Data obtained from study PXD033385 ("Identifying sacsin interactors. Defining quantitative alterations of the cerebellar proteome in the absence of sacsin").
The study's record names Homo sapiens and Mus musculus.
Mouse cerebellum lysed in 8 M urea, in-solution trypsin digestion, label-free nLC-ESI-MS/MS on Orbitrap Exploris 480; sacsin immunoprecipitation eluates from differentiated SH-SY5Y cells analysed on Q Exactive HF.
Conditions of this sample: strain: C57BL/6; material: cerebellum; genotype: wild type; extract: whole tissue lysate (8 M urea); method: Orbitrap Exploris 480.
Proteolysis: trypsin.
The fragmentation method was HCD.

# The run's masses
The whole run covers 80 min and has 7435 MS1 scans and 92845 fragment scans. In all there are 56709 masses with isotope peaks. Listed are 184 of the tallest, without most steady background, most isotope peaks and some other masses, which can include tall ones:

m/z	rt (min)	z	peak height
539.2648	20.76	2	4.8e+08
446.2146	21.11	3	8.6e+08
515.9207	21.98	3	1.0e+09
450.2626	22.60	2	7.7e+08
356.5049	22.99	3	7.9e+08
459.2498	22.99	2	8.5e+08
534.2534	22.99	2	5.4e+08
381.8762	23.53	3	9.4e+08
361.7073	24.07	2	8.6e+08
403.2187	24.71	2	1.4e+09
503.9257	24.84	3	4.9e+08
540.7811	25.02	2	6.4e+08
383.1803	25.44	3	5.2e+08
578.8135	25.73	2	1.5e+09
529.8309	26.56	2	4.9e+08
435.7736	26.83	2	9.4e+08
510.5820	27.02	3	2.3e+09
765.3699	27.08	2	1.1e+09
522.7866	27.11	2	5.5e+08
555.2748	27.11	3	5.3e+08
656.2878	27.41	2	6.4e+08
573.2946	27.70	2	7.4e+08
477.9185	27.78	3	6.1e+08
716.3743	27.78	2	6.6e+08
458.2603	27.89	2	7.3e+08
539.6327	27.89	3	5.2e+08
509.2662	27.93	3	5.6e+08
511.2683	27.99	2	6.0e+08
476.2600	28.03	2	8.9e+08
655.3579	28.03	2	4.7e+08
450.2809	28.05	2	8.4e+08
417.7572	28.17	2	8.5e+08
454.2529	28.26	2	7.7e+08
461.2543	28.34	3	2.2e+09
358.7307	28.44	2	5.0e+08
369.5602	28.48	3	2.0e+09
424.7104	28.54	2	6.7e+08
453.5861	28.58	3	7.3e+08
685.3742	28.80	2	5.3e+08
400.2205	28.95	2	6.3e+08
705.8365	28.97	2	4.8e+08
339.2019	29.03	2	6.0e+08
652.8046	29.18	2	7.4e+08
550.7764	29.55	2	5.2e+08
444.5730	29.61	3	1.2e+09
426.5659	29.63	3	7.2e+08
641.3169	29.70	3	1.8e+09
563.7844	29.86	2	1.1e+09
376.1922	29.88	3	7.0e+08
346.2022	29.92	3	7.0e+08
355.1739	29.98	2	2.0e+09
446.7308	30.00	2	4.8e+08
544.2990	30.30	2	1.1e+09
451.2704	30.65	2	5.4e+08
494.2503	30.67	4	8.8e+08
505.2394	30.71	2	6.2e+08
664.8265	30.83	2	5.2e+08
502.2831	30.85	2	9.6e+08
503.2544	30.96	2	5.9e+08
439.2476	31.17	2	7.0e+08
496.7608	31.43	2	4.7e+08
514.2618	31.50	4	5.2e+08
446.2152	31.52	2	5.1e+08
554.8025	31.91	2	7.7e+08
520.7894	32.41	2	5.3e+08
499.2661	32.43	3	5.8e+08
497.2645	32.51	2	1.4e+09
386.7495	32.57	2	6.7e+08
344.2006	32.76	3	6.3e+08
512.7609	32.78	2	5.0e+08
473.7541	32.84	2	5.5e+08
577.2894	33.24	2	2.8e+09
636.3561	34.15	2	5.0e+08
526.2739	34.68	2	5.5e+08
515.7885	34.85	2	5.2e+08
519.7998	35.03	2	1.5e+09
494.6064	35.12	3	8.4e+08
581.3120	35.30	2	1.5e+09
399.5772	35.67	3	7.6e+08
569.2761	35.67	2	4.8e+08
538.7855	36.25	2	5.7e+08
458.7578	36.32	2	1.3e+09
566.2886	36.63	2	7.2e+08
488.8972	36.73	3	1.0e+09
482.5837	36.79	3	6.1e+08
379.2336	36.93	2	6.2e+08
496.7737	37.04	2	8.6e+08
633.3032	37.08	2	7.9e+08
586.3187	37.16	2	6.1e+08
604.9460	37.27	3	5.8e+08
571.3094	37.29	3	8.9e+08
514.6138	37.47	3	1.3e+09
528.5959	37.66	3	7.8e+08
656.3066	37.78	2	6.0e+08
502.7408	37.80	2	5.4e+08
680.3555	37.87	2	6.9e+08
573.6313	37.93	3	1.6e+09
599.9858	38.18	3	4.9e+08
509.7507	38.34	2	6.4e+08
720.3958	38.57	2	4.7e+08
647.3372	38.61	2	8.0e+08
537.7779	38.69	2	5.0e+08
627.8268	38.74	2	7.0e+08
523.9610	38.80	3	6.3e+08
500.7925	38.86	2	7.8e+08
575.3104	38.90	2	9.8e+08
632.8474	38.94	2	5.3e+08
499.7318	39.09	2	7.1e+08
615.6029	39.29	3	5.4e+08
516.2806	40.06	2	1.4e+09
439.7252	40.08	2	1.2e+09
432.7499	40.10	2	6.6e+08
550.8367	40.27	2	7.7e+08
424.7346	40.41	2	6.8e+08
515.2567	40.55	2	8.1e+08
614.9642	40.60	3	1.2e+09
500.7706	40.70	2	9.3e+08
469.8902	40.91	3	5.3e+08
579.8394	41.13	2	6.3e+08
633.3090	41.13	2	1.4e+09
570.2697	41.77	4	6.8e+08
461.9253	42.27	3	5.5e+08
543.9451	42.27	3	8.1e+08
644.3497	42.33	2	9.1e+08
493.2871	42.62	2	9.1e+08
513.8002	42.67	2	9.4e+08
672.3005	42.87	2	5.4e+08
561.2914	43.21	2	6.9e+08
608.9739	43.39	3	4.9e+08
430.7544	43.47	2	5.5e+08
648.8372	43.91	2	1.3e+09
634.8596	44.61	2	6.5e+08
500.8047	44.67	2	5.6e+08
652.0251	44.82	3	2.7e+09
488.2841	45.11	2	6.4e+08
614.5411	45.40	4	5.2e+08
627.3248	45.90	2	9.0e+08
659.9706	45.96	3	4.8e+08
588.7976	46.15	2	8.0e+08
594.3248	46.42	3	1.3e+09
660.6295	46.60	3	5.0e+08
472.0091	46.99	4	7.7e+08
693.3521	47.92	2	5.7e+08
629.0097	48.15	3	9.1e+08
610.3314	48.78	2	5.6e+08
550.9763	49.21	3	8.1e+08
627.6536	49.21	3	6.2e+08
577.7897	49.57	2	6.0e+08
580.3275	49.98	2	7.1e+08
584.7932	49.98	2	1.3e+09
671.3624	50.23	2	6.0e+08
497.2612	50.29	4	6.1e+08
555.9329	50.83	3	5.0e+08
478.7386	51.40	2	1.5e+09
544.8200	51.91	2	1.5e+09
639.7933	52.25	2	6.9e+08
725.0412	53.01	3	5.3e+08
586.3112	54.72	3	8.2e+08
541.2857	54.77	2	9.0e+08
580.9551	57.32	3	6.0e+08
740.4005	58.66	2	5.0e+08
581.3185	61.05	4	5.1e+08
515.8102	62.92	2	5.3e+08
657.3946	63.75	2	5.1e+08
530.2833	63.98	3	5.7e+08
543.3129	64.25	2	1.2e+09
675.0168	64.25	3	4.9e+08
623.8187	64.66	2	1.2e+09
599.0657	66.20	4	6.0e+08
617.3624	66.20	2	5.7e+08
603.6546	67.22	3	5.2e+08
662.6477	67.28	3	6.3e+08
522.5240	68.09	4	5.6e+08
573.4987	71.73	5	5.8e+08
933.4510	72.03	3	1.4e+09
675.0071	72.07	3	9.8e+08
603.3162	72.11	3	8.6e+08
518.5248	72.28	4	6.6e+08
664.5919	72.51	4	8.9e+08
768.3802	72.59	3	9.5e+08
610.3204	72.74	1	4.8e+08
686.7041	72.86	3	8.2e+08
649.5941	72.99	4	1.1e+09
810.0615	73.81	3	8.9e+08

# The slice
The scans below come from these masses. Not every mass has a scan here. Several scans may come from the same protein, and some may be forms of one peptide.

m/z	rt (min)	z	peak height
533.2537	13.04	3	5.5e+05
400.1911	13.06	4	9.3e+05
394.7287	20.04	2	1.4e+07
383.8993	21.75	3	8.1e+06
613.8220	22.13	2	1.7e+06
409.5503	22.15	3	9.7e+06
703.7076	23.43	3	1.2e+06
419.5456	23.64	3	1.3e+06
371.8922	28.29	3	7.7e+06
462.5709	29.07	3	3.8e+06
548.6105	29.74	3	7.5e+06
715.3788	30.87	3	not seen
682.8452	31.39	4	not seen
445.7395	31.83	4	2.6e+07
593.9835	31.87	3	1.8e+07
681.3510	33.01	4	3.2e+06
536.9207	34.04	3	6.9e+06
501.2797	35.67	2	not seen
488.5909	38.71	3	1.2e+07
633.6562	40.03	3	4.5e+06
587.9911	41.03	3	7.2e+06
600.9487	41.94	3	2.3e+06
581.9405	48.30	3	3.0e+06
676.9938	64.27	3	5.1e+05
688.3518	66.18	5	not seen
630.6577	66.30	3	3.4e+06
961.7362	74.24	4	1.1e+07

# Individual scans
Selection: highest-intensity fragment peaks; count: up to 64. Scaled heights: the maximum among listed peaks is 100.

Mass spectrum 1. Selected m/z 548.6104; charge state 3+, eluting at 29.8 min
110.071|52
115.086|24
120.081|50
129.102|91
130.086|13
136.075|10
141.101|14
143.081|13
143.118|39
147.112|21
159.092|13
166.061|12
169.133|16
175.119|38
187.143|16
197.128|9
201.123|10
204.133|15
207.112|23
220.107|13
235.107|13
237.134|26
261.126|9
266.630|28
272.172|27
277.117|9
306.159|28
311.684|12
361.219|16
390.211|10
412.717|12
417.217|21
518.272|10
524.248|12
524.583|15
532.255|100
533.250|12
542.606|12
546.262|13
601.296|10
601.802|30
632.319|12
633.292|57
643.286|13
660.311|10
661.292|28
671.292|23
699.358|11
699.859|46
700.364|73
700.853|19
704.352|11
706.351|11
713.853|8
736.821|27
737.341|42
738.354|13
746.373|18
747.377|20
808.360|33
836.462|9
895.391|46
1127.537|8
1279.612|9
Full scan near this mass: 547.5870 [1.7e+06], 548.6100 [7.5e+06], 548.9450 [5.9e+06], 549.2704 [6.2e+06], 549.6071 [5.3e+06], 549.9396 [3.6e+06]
Sequence: VHKPSSLSFEPEMR - 99%
Protein: WD repeat and FYVE domain-containing protein 3 (Wdfy3, Q6VNB8)
Fragment annotation: 110.071 -> immonium H, 120.081 -> immonium F, 175.119 -> y1, 237.134 -> b2, 266.630 -> y4++, 306.159 -> y2, 532.255 -> y4, 542.606 -> p-H2O+++, 643.286 -> y5-H2O, 661.292 -> y5, 704.352 -> y12++, 808.360 -> y6, 836.462 -> b8, 895.391 -> y7, 1279.612 -> y11

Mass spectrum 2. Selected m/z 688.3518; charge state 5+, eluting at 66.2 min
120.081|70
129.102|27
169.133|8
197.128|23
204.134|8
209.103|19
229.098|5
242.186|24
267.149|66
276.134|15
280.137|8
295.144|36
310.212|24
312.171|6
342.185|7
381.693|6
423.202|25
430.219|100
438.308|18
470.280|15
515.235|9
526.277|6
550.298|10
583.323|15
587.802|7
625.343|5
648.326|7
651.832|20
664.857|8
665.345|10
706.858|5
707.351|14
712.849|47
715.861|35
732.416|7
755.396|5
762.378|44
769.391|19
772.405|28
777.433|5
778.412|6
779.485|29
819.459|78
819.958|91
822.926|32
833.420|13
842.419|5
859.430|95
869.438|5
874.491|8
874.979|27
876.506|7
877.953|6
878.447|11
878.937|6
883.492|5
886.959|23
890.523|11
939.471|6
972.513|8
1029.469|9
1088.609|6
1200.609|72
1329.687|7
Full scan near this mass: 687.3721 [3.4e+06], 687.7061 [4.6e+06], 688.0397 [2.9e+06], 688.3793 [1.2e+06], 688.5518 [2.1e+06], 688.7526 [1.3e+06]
Sequence: AHAFVVQQREEELQQTLQQEQNMLDRLR - 90%
Protein: Plectin (Plec, Q9QXS1)
Fragment annotation: 120.081 -> immonium F, 209.103 -> b2, 280.137 -> b3, 526.277 -> b5, 587.802 -> y9++, 625.343 -> b6, 648.326 -> b11++, 651.832 -> y10++, 706.858 -> y11-H2O++, 707.351 -> y11-NH3++, 712.849 -> b12++, 715.861 -> y11++, 769.391 -> b13++, 772.405 -> y12++, 822.926 -> y13++, 833.420 -> b14++, 877.953 -> y14-H2O++, 878.447 -> y14-NH3++, 886.959 -> y14++
Probable second peptide in the scan: FFQPVLKPMLPPDAFQGK (3+, m/z 687.37): 204.134 -> y2, 295.144 -> b2, 423.202 -> b3, 550.298 -> y5, 762.378 -> y7, 859.430 -> y8, 972.513 -> y9, 1200.609 -> y11

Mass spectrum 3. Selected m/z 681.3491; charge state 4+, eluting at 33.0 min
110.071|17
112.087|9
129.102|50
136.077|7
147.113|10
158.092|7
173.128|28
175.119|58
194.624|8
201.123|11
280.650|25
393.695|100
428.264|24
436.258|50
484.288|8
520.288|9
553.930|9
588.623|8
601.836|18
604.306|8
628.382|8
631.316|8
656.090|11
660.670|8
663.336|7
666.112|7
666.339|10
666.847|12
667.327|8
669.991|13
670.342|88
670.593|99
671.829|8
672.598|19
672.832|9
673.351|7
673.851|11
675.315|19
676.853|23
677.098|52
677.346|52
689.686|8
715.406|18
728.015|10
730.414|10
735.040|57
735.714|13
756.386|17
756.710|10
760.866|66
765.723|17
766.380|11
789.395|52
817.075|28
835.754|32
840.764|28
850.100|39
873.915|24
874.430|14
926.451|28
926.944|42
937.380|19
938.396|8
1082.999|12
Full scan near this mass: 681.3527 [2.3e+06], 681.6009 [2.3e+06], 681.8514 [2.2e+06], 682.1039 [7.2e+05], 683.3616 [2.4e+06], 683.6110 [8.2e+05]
Sequence: TVRYPITQSRPGC(cam)YGDRSSLPGVR - 99%
Protein: Neurocan core protein (Ncan, P55066)
Fragment annotation: 112.087 -> immonium R-NH3, 136.077 -> immonium Y, 158.092 -> y1-NH3, 173.128 -> a2, 175.119 -> y1, 201.123 -> b2, 428.264 -> y4, 436.258 -> y8++, 520.288 -> b4, 588.623 -> y16+++, 601.836 -> b10++, 628.382 -> y6, 631.316 -> y17+++, 656.090 -> y23++++, 669.991 -> b17+++, 675.315 -> y12-NH3++, 676.853 -> p-H2O++++, 677.098 -> p-NH3++++, 677.346 -> p-NH3++++ M+1, 715.406 -> y7, 728.015 -> b19+++, 730.414 -> b6, 735.040 -> y20+++, 760.866 -> y14++, 765.723 -> b20+++, 789.395 -> y21+++, 817.075 -> b22+++, 850.100 -> b23+++, 873.915 -> y16-NH3++, 926.451 -> b16++, 926.944 -> b16++ M+1, 1082.999 -> b19-NH3++

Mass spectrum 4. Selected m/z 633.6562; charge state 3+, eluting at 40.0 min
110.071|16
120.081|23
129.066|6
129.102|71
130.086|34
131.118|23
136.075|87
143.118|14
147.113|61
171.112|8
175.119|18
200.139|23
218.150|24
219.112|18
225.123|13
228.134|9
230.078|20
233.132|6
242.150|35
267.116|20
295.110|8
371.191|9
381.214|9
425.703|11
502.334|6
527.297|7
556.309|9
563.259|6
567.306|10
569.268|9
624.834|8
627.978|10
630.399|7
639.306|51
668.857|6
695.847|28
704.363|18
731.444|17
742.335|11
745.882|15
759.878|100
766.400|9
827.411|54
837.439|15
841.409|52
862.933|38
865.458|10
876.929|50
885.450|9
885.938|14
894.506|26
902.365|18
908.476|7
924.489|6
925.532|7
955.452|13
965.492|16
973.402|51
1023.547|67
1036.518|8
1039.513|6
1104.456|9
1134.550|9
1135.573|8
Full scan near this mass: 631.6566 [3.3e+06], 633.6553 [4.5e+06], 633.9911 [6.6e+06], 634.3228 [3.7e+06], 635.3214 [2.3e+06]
Sequence: GAYRDC(cam)LGRLDLQYAK - 90%
Protein: Plectin (Plec, Q9QXS1)
Fragment annotation: 129.066 -> b2, 129.102 -> y1-H2O, 130.086 -> y1-NH3, 136.075 -> immonium Y, 147.113 -> y1, 200.139 -> y2-H2O, 218.150 -> y2, 381.214 -> y3, 563.259 -> b5, 627.978 -> p-NH3+++, 639.306 -> b11++, 668.857 -> y11++, 695.847 -> b12++, 759.878 -> b13++, 841.409 -> b14++, 876.929 -> b15++

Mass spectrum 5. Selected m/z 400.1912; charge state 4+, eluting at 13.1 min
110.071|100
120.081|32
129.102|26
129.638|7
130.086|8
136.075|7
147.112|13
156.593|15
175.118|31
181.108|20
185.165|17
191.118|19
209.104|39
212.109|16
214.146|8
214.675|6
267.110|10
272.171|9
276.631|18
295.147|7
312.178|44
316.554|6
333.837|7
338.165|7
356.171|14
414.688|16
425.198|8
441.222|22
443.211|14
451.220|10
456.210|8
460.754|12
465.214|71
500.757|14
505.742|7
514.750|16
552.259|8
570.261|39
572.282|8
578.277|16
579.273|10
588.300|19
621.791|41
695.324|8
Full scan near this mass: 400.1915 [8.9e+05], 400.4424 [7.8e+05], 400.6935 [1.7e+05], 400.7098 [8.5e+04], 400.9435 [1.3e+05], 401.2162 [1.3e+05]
Sequence: HAFSGGRDTVEEHR - 99%
Protein: Tryptophan--tRNA ligase, cytoplasmic (Wars1, P32921)
Fragment annotation: 110.071 -> immonium H, 120.081 -> immonium F, 156.593 -> y2++, 175.118 -> y1, 181.108 -> a2, 209.104 -> b2, 212.109 -> y3-H2O++, 267.110 -> EH internal, 276.631 -> y4-H2O++, 295.147 -> y2-NH3, 312.178 -> y2, 338.165 -> b3-H2O, 356.171 -> b3, 414.688 -> b8++, 425.198 -> b4-H2O, 441.222 -> y3, 443.211 -> b4, 456.210 -> b9-H2O++, 465.214 -> b9++, 505.742 -> b10-H2O++, 514.750 -> b10++, 552.259 -> y4-H2O, 570.261 -> y4, 578.277 -> y10++, 579.273 -> b11++, 621.791 -> y11++, 695.324 -> y12++

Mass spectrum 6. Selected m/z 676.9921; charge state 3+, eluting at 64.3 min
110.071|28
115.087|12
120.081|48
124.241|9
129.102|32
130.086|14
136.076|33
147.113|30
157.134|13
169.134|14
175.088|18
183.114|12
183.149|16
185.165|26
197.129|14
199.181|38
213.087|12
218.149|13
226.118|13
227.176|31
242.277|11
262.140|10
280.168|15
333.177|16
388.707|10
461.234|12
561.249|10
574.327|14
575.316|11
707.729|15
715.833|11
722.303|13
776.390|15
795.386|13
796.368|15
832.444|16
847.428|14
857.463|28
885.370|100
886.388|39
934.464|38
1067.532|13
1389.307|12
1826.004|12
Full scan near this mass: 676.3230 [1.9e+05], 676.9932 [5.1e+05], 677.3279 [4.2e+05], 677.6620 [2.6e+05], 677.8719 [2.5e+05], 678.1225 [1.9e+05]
Sequence: YYRESADPLSAW(ox)LQDAK - 90%
Protein: Plectin (Plec, Q9QXS1)
Fragment annotation: 129.102 -> y1-H2O, 130.086 -> y1-NH3, 136.076 -> immonium Y, 147.113 -> y1, 218.149 -> y2, 333.177 -> y3, 461.234 -> y4, 574.327 -> y5, 776.390 -> y6, 847.428 -> y7, 885.370 -> b7, 934.464 -> y8

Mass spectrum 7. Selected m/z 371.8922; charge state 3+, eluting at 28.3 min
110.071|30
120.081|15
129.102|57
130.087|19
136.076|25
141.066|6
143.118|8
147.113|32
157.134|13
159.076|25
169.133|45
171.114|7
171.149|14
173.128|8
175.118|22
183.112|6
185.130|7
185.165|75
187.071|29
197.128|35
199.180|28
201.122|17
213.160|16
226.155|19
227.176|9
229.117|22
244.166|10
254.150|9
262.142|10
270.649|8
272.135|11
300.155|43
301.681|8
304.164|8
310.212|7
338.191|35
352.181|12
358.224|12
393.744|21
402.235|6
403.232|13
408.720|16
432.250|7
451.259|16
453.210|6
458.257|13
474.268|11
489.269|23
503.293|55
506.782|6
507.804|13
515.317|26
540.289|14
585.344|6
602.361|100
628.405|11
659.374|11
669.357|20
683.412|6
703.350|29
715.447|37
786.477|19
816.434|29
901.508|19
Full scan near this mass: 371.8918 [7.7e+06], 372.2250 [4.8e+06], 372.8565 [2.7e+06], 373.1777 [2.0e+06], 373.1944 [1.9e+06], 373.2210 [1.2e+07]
Sequence: VLDALVAREK - 99%
Protein: Trafficking protein particle complex subunit 5 (Trappc5, Q9CQA1)
Fragment annotation: 129.102 -> y1-H2O, 130.087 -> y1-NH3, 147.113 -> y1, 185.165 -> a2, 213.160 -> b2, 300.155 -> LDA internal, 301.681 -> y5++, 358.224 -> y6++, 393.744 -> y7++, 432.250 -> y3, 451.259 -> y8++, 503.293 -> y4, 507.804 -> y9++, 585.344 -> y5-NH3, 602.361 -> y5, 715.447 -> y6, 786.477 -> y7, 901.508 -> y8

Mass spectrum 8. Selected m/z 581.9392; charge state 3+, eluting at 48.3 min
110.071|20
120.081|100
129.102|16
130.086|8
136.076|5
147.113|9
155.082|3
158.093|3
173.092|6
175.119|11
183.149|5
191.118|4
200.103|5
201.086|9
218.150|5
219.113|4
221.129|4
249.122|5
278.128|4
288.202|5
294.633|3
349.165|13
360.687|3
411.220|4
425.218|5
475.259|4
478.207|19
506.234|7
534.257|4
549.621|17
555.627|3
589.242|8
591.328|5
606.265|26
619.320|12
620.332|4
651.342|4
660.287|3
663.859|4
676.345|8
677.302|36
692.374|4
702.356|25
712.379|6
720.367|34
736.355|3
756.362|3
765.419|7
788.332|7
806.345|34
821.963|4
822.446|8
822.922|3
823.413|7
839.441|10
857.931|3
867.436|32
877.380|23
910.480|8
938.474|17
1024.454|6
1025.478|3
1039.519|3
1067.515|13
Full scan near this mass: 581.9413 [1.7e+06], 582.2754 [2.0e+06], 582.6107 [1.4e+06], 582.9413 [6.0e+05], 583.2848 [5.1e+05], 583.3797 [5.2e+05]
Sequence: DRYALTFAEAQEACR - 99%
Protein: Neurocan core protein (Ncan, P55066)
Fragment annotation: 120.081 -> immonium F, 136.076 -> immonium Y, 158.093 -> y1-NH3, 173.092 -> AE-CO internal, 175.119 -> y1, 191.118 -> FA-CO internal, 200.103 -> AQ internal, 201.086 -> AE internal, 219.113 -> FA internal, 221.129 -> TF-CO internal, 249.122 -> TF internal, 278.128 -> y2, 294.633 -> y5-H2O++, 349.165 -> y3, 360.687 -> b6++, 425.218 -> b7-H2O++, 478.207 -> y4, 506.234 -> b4, 534.257 -> b9++, 589.242 -> y5-NH3, 591.328 -> a5, 606.265 -> y5, 619.320 -> b5, 677.302 -> y6, 692.374 -> a6, 702.356 -> b6-H2O, 720.367 -> b6, 788.332 -> y7-H2O, 806.345 -> y7, 839.441 -> a7, 867.436 -> b7, 877.380 -> y8, 910.480 -> a8, 938.474 -> b8, 1024.454 -> y9, 1039.519 -> a9, 1067.515 -> b9

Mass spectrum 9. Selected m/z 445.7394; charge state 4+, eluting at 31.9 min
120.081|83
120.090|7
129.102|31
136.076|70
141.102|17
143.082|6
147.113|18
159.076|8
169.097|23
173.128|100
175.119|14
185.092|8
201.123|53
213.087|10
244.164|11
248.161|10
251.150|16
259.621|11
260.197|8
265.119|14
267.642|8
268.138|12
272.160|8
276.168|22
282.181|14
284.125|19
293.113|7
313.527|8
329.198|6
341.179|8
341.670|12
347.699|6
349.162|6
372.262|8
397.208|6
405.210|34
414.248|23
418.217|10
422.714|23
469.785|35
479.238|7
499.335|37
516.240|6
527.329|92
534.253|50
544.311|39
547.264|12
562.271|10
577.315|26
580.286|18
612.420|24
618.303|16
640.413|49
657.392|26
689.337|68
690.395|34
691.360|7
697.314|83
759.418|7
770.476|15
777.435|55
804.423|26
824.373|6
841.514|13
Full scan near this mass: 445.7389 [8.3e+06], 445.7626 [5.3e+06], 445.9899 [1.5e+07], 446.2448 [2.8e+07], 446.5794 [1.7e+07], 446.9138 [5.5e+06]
Sequence: IHNNTFDPALIGDKPK - 99%
Protein: MAP kinase-activating death domain protein (Madd, Q80U28)
Fragment annotation: 120.081 -> immonium F, 129.102 -> y1-H2O, 147.113 -> y1, 244.164 -> y2, 251.150 -> b2, 282.181 -> PAL internal, 284.125 -> DPA internal, 313.527 -> y9+++, 329.198 -> y6++, 372.262 -> y3, 397.208 -> DPAL internal, 469.785 -> y9++, 479.238 -> b4, 544.311 -> y5, 562.271 -> b10++, 580.286 -> b5, 657.392 -> y6, 770.476 -> y7, 824.373 -> b7-H2O, 841.514 -> y8
Probable second peptide in the scan: RISGLIYEETR (3+, m/z 446.24): 175.119 -> y1, 276.168 -> y2, 405.210 -> y3, 414.248 -> b4, 527.329 -> b5, 534.253 -> y4, 640.413 -> b6, 697.314 -> y5

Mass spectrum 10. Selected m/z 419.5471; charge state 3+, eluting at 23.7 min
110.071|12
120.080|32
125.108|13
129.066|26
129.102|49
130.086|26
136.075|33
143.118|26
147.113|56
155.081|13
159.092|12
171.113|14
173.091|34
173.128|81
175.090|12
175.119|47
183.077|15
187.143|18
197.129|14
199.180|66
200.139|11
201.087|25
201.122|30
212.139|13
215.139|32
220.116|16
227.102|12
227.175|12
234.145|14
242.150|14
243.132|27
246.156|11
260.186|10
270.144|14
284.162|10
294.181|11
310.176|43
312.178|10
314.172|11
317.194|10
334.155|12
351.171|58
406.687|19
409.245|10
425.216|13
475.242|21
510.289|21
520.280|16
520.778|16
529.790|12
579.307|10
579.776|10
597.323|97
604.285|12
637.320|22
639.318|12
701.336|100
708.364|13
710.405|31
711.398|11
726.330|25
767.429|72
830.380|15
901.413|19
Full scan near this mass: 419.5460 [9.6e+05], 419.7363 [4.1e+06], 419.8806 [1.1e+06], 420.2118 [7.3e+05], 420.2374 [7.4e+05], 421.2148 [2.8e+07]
Sequence: LLEAEPEYHR - 99%
Protein: KICSTOR complex protein ITFG2 (Itfg2, Q91WI7)
Fragment annotation: 110.071 -> immonium H, 136.075 -> immonium Y, 175.119 -> y1, 199.180 -> a2, 227.175 -> b2, 312.178 -> y2, 314.172 -> LEA internal, 351.171 -> y5++, 406.687 -> y6-H2O++, 409.245 -> b4-H2O, 475.242 -> y3, 604.285 -> y4, 701.336 -> y5, 830.380 -> y6, 901.413 -> y7

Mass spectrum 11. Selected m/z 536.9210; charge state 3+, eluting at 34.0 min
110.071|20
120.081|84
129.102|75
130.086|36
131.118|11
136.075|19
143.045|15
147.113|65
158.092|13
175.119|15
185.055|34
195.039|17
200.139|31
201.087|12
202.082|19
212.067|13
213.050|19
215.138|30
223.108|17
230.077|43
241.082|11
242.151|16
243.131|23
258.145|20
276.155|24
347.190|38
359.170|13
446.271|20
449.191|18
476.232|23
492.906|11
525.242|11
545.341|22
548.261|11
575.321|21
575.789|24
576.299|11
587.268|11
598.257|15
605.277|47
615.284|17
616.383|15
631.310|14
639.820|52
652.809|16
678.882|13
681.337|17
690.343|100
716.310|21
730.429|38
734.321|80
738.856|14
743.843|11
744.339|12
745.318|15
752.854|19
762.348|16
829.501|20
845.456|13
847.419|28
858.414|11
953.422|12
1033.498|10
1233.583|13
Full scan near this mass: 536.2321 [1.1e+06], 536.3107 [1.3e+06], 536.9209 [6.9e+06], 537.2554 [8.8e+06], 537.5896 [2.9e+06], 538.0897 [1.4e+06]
Sequence: DNTQRFLEEEAEK - 99%
Protein: Plectin (Plec, Q9QXS1)
Fragment annotation: 120.081 -> immonium F, 129.102 -> y1-H2O, 130.086 -> y1-NH3, 147.113 -> y1, 201.087 -> EA internal, 202.082 -> a2, 212.067 -> b2-H2O, 213.050 -> b2-NH3, 230.077 -> b2, 258.145 -> y2-H2O, 276.155 -> y2, 347.190 -> y3, 476.232 -> y4, 575.789 -> y9++, 587.268 -> y5-H2O, 598.257 -> b5-NH3, 605.277 -> y5, 615.284 -> b5, 631.310 -> y10-NH3++, 639.820 -> y10++, 681.337 -> y11-H2O++, 690.343 -> y11++, 716.310 -> y6-H2O, 734.321 -> y6, 738.856 -> y12-NH3++, 744.339 -> b6-H2O, 745.318 -> b6-NH3, 762.348 -> b6, 858.414 -> b7-NH3

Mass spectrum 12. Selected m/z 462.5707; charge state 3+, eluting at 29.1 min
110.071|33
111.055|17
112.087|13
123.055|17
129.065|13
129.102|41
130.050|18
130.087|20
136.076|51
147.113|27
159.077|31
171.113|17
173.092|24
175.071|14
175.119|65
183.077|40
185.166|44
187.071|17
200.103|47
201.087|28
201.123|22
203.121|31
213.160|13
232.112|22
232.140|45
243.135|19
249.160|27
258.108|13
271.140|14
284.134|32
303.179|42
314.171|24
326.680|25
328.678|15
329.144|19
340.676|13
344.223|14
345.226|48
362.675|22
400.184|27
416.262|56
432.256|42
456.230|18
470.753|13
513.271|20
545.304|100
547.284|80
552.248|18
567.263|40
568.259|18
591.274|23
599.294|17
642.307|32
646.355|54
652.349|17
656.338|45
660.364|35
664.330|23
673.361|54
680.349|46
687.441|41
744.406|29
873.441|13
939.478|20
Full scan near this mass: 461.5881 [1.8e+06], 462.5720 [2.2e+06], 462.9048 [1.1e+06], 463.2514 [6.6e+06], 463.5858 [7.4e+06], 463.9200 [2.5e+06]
Sequence: AQAELEAQELQR - 99%
Protein: Plectin (Plec, Q9QXS1)
Fragment annotation: 112.087 -> immonium R-NH3, 175.119 -> y1, 183.077 -> b2-NH3, 200.103 -> b2, 271.140 -> b3, 303.179 -> y2, 314.171 -> AEL internal, 329.144 -> QAE internal, 400.184 -> b4, 416.262 -> y3, 513.271 -> b5, 545.304 -> y4, 642.307 -> b6, 656.338 -> y5-NH3, 673.361 -> y5, 744.406 -> y6, 873.441 -> y7

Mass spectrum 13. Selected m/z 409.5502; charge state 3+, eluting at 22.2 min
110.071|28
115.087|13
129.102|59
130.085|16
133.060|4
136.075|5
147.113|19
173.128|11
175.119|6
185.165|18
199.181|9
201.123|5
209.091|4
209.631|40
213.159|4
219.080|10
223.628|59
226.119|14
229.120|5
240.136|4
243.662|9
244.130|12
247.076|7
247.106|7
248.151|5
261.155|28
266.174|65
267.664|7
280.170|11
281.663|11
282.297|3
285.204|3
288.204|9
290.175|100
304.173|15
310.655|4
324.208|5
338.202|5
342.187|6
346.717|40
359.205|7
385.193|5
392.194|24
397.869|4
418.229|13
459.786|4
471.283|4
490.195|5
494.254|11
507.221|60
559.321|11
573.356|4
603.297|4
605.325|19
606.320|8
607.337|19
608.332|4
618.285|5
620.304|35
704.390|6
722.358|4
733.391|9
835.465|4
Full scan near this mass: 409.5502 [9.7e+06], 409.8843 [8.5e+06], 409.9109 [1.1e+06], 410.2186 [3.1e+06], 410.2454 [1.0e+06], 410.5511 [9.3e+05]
Sequence: HKPMLIDMNK - 99%
Protein: Plectin (Plec, Q9QXS1)
Fragment annotation: 110.071 -> immonium H, 129.102 -> y1-H2O, 130.085 -> y1-NH3, 147.113 -> y1, 244.130 -> y2-NH3, 248.151 -> b2-H2O, 261.155 -> y2, 304.173 -> b5++, 310.655 -> y5++, 342.187 -> PML internal, 392.194 -> y3, 418.229 -> b7++, 490.195 -> y4-NH3, 494.254 -> b4, 507.221 -> y4, 607.337 -> b5, 620.304 -> y5, 733.391 -> y6

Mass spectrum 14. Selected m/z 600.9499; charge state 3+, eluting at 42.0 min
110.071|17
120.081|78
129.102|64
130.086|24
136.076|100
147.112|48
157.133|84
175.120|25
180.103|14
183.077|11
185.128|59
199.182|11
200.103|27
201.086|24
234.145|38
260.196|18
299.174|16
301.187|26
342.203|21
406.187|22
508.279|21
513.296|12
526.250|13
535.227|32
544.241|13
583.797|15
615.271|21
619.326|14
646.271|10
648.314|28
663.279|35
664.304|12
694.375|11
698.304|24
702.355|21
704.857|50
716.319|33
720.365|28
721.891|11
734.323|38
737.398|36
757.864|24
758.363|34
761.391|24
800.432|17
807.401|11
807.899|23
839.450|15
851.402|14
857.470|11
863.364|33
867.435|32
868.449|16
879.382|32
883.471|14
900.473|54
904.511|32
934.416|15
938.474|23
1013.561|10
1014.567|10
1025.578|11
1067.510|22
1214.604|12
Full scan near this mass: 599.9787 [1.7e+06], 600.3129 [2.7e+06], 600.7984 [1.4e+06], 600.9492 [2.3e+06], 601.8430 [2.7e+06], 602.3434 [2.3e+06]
Compared with scan 8, this peptide measures about 57.03 Da heavier. Recurring here: scan 8's b5, b6, b7, b8, b9 and y1. Shifted by that mass: scan 8's y3 to 406.187, y4 to 535.227, y6 to 734.323, y7 to 863.364, y8 to 934.416.
Sequence: DRYALTFAEAQEAC(cam)R - 99%
Protein: Neurocan core protein (Ncan, P55066)
Fragment annotation: 120.081 -> immonium F, 136.076 -> immonium Y, 175.120 -> y1, 406.187 -> y3, 535.227 -> y4, 619.326 -> b5, 646.271 -> y5-NH3, 648.314 -> y11++, 663.279 -> y5, 702.355 -> b6-H2O, 716.319 -> y6-H2O, 720.365 -> b6, 734.323 -> y6, 863.364 -> y7, 867.435 -> b7, 934.416 -> y8, 938.474 -> b8, 1067.510 -> b9

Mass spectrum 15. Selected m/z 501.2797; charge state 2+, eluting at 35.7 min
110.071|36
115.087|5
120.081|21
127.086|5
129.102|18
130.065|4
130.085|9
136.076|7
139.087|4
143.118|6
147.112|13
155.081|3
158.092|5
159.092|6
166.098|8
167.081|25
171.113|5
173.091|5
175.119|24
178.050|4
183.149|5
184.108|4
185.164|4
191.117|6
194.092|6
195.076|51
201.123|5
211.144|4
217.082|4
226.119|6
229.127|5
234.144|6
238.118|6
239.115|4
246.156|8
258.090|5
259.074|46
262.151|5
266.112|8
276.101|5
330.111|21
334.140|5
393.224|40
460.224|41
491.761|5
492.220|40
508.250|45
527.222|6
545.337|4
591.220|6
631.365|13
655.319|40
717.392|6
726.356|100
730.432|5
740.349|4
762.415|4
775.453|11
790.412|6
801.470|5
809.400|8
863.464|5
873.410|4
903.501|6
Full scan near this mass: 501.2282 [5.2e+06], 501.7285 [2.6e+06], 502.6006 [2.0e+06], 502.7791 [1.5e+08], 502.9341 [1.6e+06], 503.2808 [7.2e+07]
Sequence: EAAVLELEK - 90%
Protein: Tyrosine-protein kinase Fer (Fer, P70451)
Fragment annotation: 129.102 -> y1-H2O, 130.085 -> y1-NH3, 147.112 -> y1, 173.091 -> a2, 631.365 -> y5, 730.432 -> y6, 801.470 -> y7
Probable second peptide in the scan: QM(ox)AFDFAR (2+, m/z 501.23): 175.119 -> y1, 246.156 -> y2, 276.101 -> b2, 393.224 -> y3, 508.250 -> y4, 655.319 -> y5, 726.356 -> y6

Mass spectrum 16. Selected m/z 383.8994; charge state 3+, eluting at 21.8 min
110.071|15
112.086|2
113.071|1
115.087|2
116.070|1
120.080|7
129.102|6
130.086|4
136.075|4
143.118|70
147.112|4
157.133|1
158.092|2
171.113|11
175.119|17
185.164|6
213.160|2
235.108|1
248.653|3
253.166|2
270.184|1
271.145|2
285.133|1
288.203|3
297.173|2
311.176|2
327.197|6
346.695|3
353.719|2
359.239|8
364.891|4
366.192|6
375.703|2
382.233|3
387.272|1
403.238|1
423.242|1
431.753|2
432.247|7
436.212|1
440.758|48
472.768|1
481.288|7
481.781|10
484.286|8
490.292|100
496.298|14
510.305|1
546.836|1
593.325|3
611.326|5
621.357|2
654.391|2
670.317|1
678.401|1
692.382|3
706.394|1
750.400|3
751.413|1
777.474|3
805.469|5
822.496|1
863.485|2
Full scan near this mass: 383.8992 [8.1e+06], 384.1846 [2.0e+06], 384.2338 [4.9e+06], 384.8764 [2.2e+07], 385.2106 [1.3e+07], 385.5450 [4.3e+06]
Sequence: GLVLRDHAIR - 99%
Protein: Plectin (Plec, Q9QXS1)
Fragment annotation: 110.071 -> immonium H, 112.086 -> immonium R-NH3, 143.118 -> a2, 158.092 -> y1-NH3, 171.113 -> b2, 175.119 -> y1, 185.164 -> LV-CO internal, 213.160 -> LV internal, 248.653 -> y4++, 270.184 -> b3, 288.203 -> y2, 327.197 -> y8+++, 359.239 -> y3, 364.891 -> y9+++, 375.703 -> y6-NH3++, 431.753 -> b8++, 432.247 -> y7-NH3++, 440.758 -> y7++, 481.288 -> y8-H2O++, 481.781 -> y8-NH3++, 484.286 -> VLRD internal, 490.292 -> y8++, 496.298 -> y4, 546.836 -> y9++, 611.326 -> y5, 654.391 -> b6, 750.400 -> y6-NH3, 863.485 -> y7-NH3

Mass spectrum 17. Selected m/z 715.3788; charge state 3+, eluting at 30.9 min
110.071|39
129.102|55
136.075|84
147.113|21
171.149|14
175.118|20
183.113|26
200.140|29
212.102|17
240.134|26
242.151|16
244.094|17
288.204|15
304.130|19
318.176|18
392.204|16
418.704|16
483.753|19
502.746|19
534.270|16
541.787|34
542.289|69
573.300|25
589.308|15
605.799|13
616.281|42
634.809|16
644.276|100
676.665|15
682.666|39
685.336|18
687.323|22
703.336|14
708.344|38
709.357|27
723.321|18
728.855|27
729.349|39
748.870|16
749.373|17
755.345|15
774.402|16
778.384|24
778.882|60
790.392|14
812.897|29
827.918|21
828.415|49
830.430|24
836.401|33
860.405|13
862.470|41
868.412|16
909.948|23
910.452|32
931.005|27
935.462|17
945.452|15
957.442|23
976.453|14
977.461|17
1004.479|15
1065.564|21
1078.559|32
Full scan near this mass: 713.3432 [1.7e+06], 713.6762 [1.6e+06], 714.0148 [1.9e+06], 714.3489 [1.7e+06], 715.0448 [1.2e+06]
Sequence: NPAHPVRGHVPLIAVC(cam)DYK as its M+1 isotope - 75%
Protein: Plectin (Plec, Q9QXS1), if the peptide is right
Fragment annotation: 110.071 -> immonium H, 129.102 -> y1-H2O, 136.075 -> immonium Y, 147.113 -> y1, 212.102 -> b2, 483.753 -> b9++, 573.300 -> b11-NH3++, 589.308 -> y10++, 709.357 -> p-NH3+++, 755.345 -> y6, 862.470 -> y15++, 868.412 -> y7, 931.005 -> y16++, 1065.564 -> b10, 1078.559 -> y9

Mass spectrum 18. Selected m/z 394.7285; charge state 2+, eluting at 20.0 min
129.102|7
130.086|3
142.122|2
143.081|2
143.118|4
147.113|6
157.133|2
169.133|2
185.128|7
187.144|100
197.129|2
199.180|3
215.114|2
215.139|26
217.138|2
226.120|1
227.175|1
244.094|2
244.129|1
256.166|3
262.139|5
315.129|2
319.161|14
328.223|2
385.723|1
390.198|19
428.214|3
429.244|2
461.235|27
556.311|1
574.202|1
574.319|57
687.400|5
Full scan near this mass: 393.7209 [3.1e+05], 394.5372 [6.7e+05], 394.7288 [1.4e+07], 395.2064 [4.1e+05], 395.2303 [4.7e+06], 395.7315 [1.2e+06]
Sequence: TLLAAGDK - 99%
Protein: Parvalbumin alpha (Pvalb, P32848)
Fragment annotation: 129.102 -> y1-H2O, 130.086 -> y1-NH3, 143.081 -> AA internal, 147.113 -> y1, 157.133 -> LA-CO internal, 185.128 -> LA internal, 187.144 -> a2, 197.129 -> b2-H2O, 199.180 -> LL-CO internal, 215.139 -> b2, 227.175 -> LL internal, 244.094 -> AGD internal, 244.129 -> y2-H2O, 256.166 -> LAA internal, 262.139 -> y2, 315.129 -> AAGD internal, 319.161 -> y3, 328.223 -> b3, 385.723 -> p-H2O++, 390.198 -> y4, 461.235 -> y5, 556.311 -> y6-H2O, 574.319 -> y6, 687.400 -> y7

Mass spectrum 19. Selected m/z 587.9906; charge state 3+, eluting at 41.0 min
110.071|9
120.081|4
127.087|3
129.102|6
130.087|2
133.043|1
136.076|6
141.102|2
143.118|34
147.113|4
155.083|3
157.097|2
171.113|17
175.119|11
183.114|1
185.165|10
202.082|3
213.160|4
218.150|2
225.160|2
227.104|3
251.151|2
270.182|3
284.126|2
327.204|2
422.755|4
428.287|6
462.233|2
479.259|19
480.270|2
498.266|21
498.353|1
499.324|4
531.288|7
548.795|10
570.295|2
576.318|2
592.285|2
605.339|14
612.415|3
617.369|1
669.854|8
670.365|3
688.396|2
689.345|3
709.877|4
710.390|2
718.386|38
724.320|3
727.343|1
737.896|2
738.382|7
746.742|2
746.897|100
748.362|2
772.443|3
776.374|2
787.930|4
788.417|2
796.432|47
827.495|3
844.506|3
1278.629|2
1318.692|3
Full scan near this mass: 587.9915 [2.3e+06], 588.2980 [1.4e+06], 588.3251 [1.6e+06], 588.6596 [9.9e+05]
Sequence: GLVGPELHDRLLSAER - 99%
Protein: Plectin (Plec, Q9QXS1)
Fragment annotation: 110.071 -> immonium H, 127.087 -> GP-CO internal, 129.102 -> VG-CO internal, 143.118 -> a2, 155.083 -> GP internal, 157.097 -> VG internal, 171.113 -> b2, 175.119 -> y1, 185.165 -> LV-CO internal, 213.160 -> LV internal, 227.104 -> PE internal, 251.151 -> LH internal, 270.182 -> b3, 284.126 -> GPE internal, 327.204 -> b4, 422.755 -> y7++, 462.233 -> y4, 480.270 -> y8++, 498.266 -> y13+++, 531.288 -> y14+++, 548.795 -> y9++, 605.339 -> y10++, 669.854 -> y11++, 688.396 -> y6, 709.877 -> y12-NH3++, 718.386 -> y12++, 737.896 -> y13-H2O++, 738.382 -> y13-NH3++, 746.897 -> y13++, 787.930 -> y14-NH3++, 796.432 -> y14++, 844.506 -> y7

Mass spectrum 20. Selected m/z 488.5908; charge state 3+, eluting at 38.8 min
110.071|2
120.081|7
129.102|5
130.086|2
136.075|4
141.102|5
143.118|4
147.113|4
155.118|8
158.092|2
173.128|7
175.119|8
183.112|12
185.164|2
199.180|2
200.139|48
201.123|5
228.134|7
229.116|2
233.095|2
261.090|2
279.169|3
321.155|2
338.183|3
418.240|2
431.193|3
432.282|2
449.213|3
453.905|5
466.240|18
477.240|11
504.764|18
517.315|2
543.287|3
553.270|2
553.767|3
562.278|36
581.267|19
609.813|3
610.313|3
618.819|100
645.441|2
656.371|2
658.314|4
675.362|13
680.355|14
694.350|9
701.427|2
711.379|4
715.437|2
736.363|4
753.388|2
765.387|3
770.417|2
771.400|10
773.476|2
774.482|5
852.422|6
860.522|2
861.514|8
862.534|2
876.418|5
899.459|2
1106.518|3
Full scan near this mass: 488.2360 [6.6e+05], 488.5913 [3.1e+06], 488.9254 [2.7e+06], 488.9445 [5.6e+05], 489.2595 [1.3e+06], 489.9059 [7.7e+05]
Sequence: NLIDRSALDQYR - 99%
Protein: Plectin (Plec, Q9QXS1)
Fragment annotation: 136.075 -> immonium Y, 158.092 -> y1-NH3, 175.119 -> y1, 200.139 -> a2, 201.123 -> ID-CO internal, 228.134 -> b2, 229.116 -> ID internal, 321.155 -> y2-NH3, 338.183 -> y2, 449.213 -> y3-NH3, 466.240 -> y3, 504.764 -> y8++, 553.270 -> y9-H2O++, 553.767 -> y9-NH3++, 562.278 -> y9++, 581.267 -> y4, 609.813 -> y10-H2O++, 610.313 -> y10-H2O++ M+1, 618.819 -> y10++, 675.362 -> y11++, 694.350 -> y5, 753.388 -> b7-NH3, 765.387 -> y6, 770.417 -> b7, 852.422 -> y7, 1106.518 -> y9-NH3

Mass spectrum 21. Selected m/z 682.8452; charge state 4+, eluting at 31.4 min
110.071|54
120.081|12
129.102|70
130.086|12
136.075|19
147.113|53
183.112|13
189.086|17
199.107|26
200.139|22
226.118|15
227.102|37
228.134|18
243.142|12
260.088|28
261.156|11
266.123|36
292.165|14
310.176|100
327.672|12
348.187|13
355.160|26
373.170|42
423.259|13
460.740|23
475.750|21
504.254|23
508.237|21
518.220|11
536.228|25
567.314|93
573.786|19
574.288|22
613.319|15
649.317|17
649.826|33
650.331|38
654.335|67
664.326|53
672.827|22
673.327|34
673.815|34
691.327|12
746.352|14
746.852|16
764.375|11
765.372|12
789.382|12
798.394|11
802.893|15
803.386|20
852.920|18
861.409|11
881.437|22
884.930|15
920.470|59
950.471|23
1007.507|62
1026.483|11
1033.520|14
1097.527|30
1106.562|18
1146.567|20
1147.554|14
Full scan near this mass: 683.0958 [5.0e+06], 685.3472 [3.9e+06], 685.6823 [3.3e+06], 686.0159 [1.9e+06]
Sequence: QVEVTVHKGDQC(cam)QLVGPAQPSHWK - 90%
Protein: Plectin (Plec, Q9QXS1)
Fragment annotation: 110.071 -> immonium H, 129.102 -> y1-H2O, 130.086 -> y1-NH3, 147.113 -> y1, 200.139 -> a2, 226.118 -> GPA internal, 228.134 -> b2, 327.672 -> y5++, 475.750 -> y8++, 504.254 -> y9++, 654.335 -> y5, 691.327 -> b12++, 746.352 -> b13-H2O++, 746.852 -> b13-NH3++, 764.375 -> y6-H2O, 765.372 -> y6-NH3, 802.893 -> b14-H2O++, 803.386 -> b14-NH3++, 852.920 -> b15-NH3++, 861.409 -> b23+++, 881.437 -> b16-NH3++, 950.471 -> y8, 1007.507 -> y9, 1106.562 -> y10

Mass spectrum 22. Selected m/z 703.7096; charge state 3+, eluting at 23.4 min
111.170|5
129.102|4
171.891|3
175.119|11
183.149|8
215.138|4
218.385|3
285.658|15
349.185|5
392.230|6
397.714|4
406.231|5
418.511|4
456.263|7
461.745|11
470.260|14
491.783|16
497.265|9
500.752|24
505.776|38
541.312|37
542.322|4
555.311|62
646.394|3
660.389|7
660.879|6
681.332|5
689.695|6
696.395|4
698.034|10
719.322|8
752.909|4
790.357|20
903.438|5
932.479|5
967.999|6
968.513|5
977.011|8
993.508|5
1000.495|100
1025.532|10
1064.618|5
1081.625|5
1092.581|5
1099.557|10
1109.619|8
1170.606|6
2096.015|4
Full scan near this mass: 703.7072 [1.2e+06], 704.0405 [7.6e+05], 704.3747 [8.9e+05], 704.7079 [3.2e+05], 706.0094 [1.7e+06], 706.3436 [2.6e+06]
Sequence: RRQEQIQAVPIANC(cam)QAAR - 99%
Protein: Plectin (Plec, Q9QXS1)
Fragment annotation: 175.119 -> y1, 285.658 -> b4++, 397.714 -> b6-NH3++, 406.231 -> b6++, 461.745 -> b7-NH3++, 470.260 -> b7++, 497.265 -> b8-NH3++, 500.752 -> y9++, 505.776 -> b8++, 555.311 -> b9++, 660.389 -> b11++, 681.332 -> b5-NH3, 698.034 -> p-NH3+++, 719.322 -> y6, 752.909 -> b13++, 790.357 -> y7, 903.438 -> y8, 932.479 -> b16++, 967.999 -> b17++, 968.513 -> y17-NH3++, 977.011 -> y17++, 993.508 -> b8-NH3, 1000.495 -> y9, 1081.625 -> a9, 1092.581 -> b9-NH3, 1099.557 -> y10, 1109.619 -> b9, 1170.606 -> y11

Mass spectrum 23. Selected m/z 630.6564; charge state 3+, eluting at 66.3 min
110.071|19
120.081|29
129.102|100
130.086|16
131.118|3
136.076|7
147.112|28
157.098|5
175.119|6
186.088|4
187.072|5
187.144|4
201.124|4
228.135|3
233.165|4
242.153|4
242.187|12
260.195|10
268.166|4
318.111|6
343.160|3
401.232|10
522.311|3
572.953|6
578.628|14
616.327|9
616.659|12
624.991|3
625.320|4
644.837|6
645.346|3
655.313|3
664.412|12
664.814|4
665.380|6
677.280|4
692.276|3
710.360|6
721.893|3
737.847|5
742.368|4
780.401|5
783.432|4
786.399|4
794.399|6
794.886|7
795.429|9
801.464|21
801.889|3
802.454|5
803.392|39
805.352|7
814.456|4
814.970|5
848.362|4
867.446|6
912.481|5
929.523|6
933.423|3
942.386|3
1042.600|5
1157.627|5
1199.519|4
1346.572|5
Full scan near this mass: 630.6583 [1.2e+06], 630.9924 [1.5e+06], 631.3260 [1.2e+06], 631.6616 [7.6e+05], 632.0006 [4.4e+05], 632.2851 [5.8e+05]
Sequence: (carb)-LKGEMMDLQHGSLFLK - 90%
Protein: L-lactate dehydrogenase A chain (Ldha, P06151)
Fragment annotation: 110.071 -> immonium H, 120.081 -> immonium F, 129.102 -> a1, 130.086 -> y1-NH3, 147.112 -> y1, 157.098 -> b1, 187.072 -> GE internal, 201.124 -> SL internal, 242.187 -> y2-H2O, 260.195 -> y2, 268.166 -> b2-NH3, 318.111 -> GEM internal, 401.232 -> y7++, 578.628 -> y15+++, 624.991 -> p-NH3+++, 625.320 -> p-NH3+++ M+1, 644.837 -> y11++, 664.412 -> y6, 710.360 -> y12++, 742.368 -> b13++, 794.399 -> y14-H2O++, 794.886 -> y14-NH3++, 801.464 -> y7, 803.392 -> y14++, 848.362 -> b7, 867.446 -> y15++, 912.481 -> y8-NH3, 929.523 -> y8, 1042.600 -> y9, 1157.627 -> y10

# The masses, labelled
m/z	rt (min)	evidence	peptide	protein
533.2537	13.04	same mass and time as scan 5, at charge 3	HAFSGGRDTVEEHR	Wars1
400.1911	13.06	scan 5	HAFSGGRDTVEEHR	Wars1
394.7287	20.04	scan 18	TLLAAGDK	Pvalb
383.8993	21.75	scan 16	GLVLRDHAIR	Plec
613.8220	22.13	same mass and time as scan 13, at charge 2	HKPMLIDMNK	Plec
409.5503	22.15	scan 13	HKPMLIDMNK	Plec
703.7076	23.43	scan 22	RRQEQIQAVPIANC(cam)QAAR	Plec
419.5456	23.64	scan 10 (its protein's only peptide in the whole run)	LLEAEPEYHR	Itfg2 (rests on one peptide)
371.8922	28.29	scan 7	VLDALVAREK	Trappc5
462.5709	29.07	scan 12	AQAELEAQELQR	Plec
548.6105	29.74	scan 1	VHKPSSLSFEPEMR	Wdfy3
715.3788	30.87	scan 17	NPAHPVRGHVPLIAVC(cam)DYK as its M+1 isotope (uncertain)	Plec, if the peptide is right
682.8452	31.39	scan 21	QVEVTVHKGDQC(cam)QLVGPAQPSHWK	Plec
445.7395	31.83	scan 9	IHNNTFDPALIGDKPK	Madd
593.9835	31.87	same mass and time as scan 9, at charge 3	IHNNTFDPALIGDKPK	Madd
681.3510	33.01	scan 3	TVRYPITQSRPGC(cam)YGDRSSLPGVR	Ncan
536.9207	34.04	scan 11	DNTQRFLEEEAEK	Plec
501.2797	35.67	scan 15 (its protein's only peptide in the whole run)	EAAVLELEK	Fer (rests on one peptide)
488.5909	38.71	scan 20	NLIDRSALDQYR	Plec
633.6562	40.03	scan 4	GAYRDC(cam)LGRLDLQYAK	Plec
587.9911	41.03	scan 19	GLVGPELHDRLLSAER	Plec
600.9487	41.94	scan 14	DRYALTFAEAQEAC(cam)R	Ncan
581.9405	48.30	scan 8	DRYALTFAEAQEACR	Ncan
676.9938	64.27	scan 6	YYRESADPLSAW(ox)LQDAK	Plec
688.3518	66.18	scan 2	AHAFVVQQREEELQQTLQQEQNMLDRLR	Plec
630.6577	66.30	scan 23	(carb)-LKGEMMDLQHGSLFLK	Ldha
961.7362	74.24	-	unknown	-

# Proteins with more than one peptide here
- Scans 2, 4, 6, 11, 12, 13, 16, 19, 20, 21 and 22: 11 peptides of Plectin (Plec, Q9QXS1). These scans cover residues 348-357, 733-748, 962-985, 1356-1390, 1529-1540, 2198-2225, 2405-2417, 3598-3607, 3895-3910 and 4356-4367 of its 4691 residues. Scan 17 may belong here too.
- Scans 3, 8 and 14: 2 peptides of Neurocan core protein (Ncan, P55066). These scans cover residues 168-182 and 214-237 of its 1268 residues.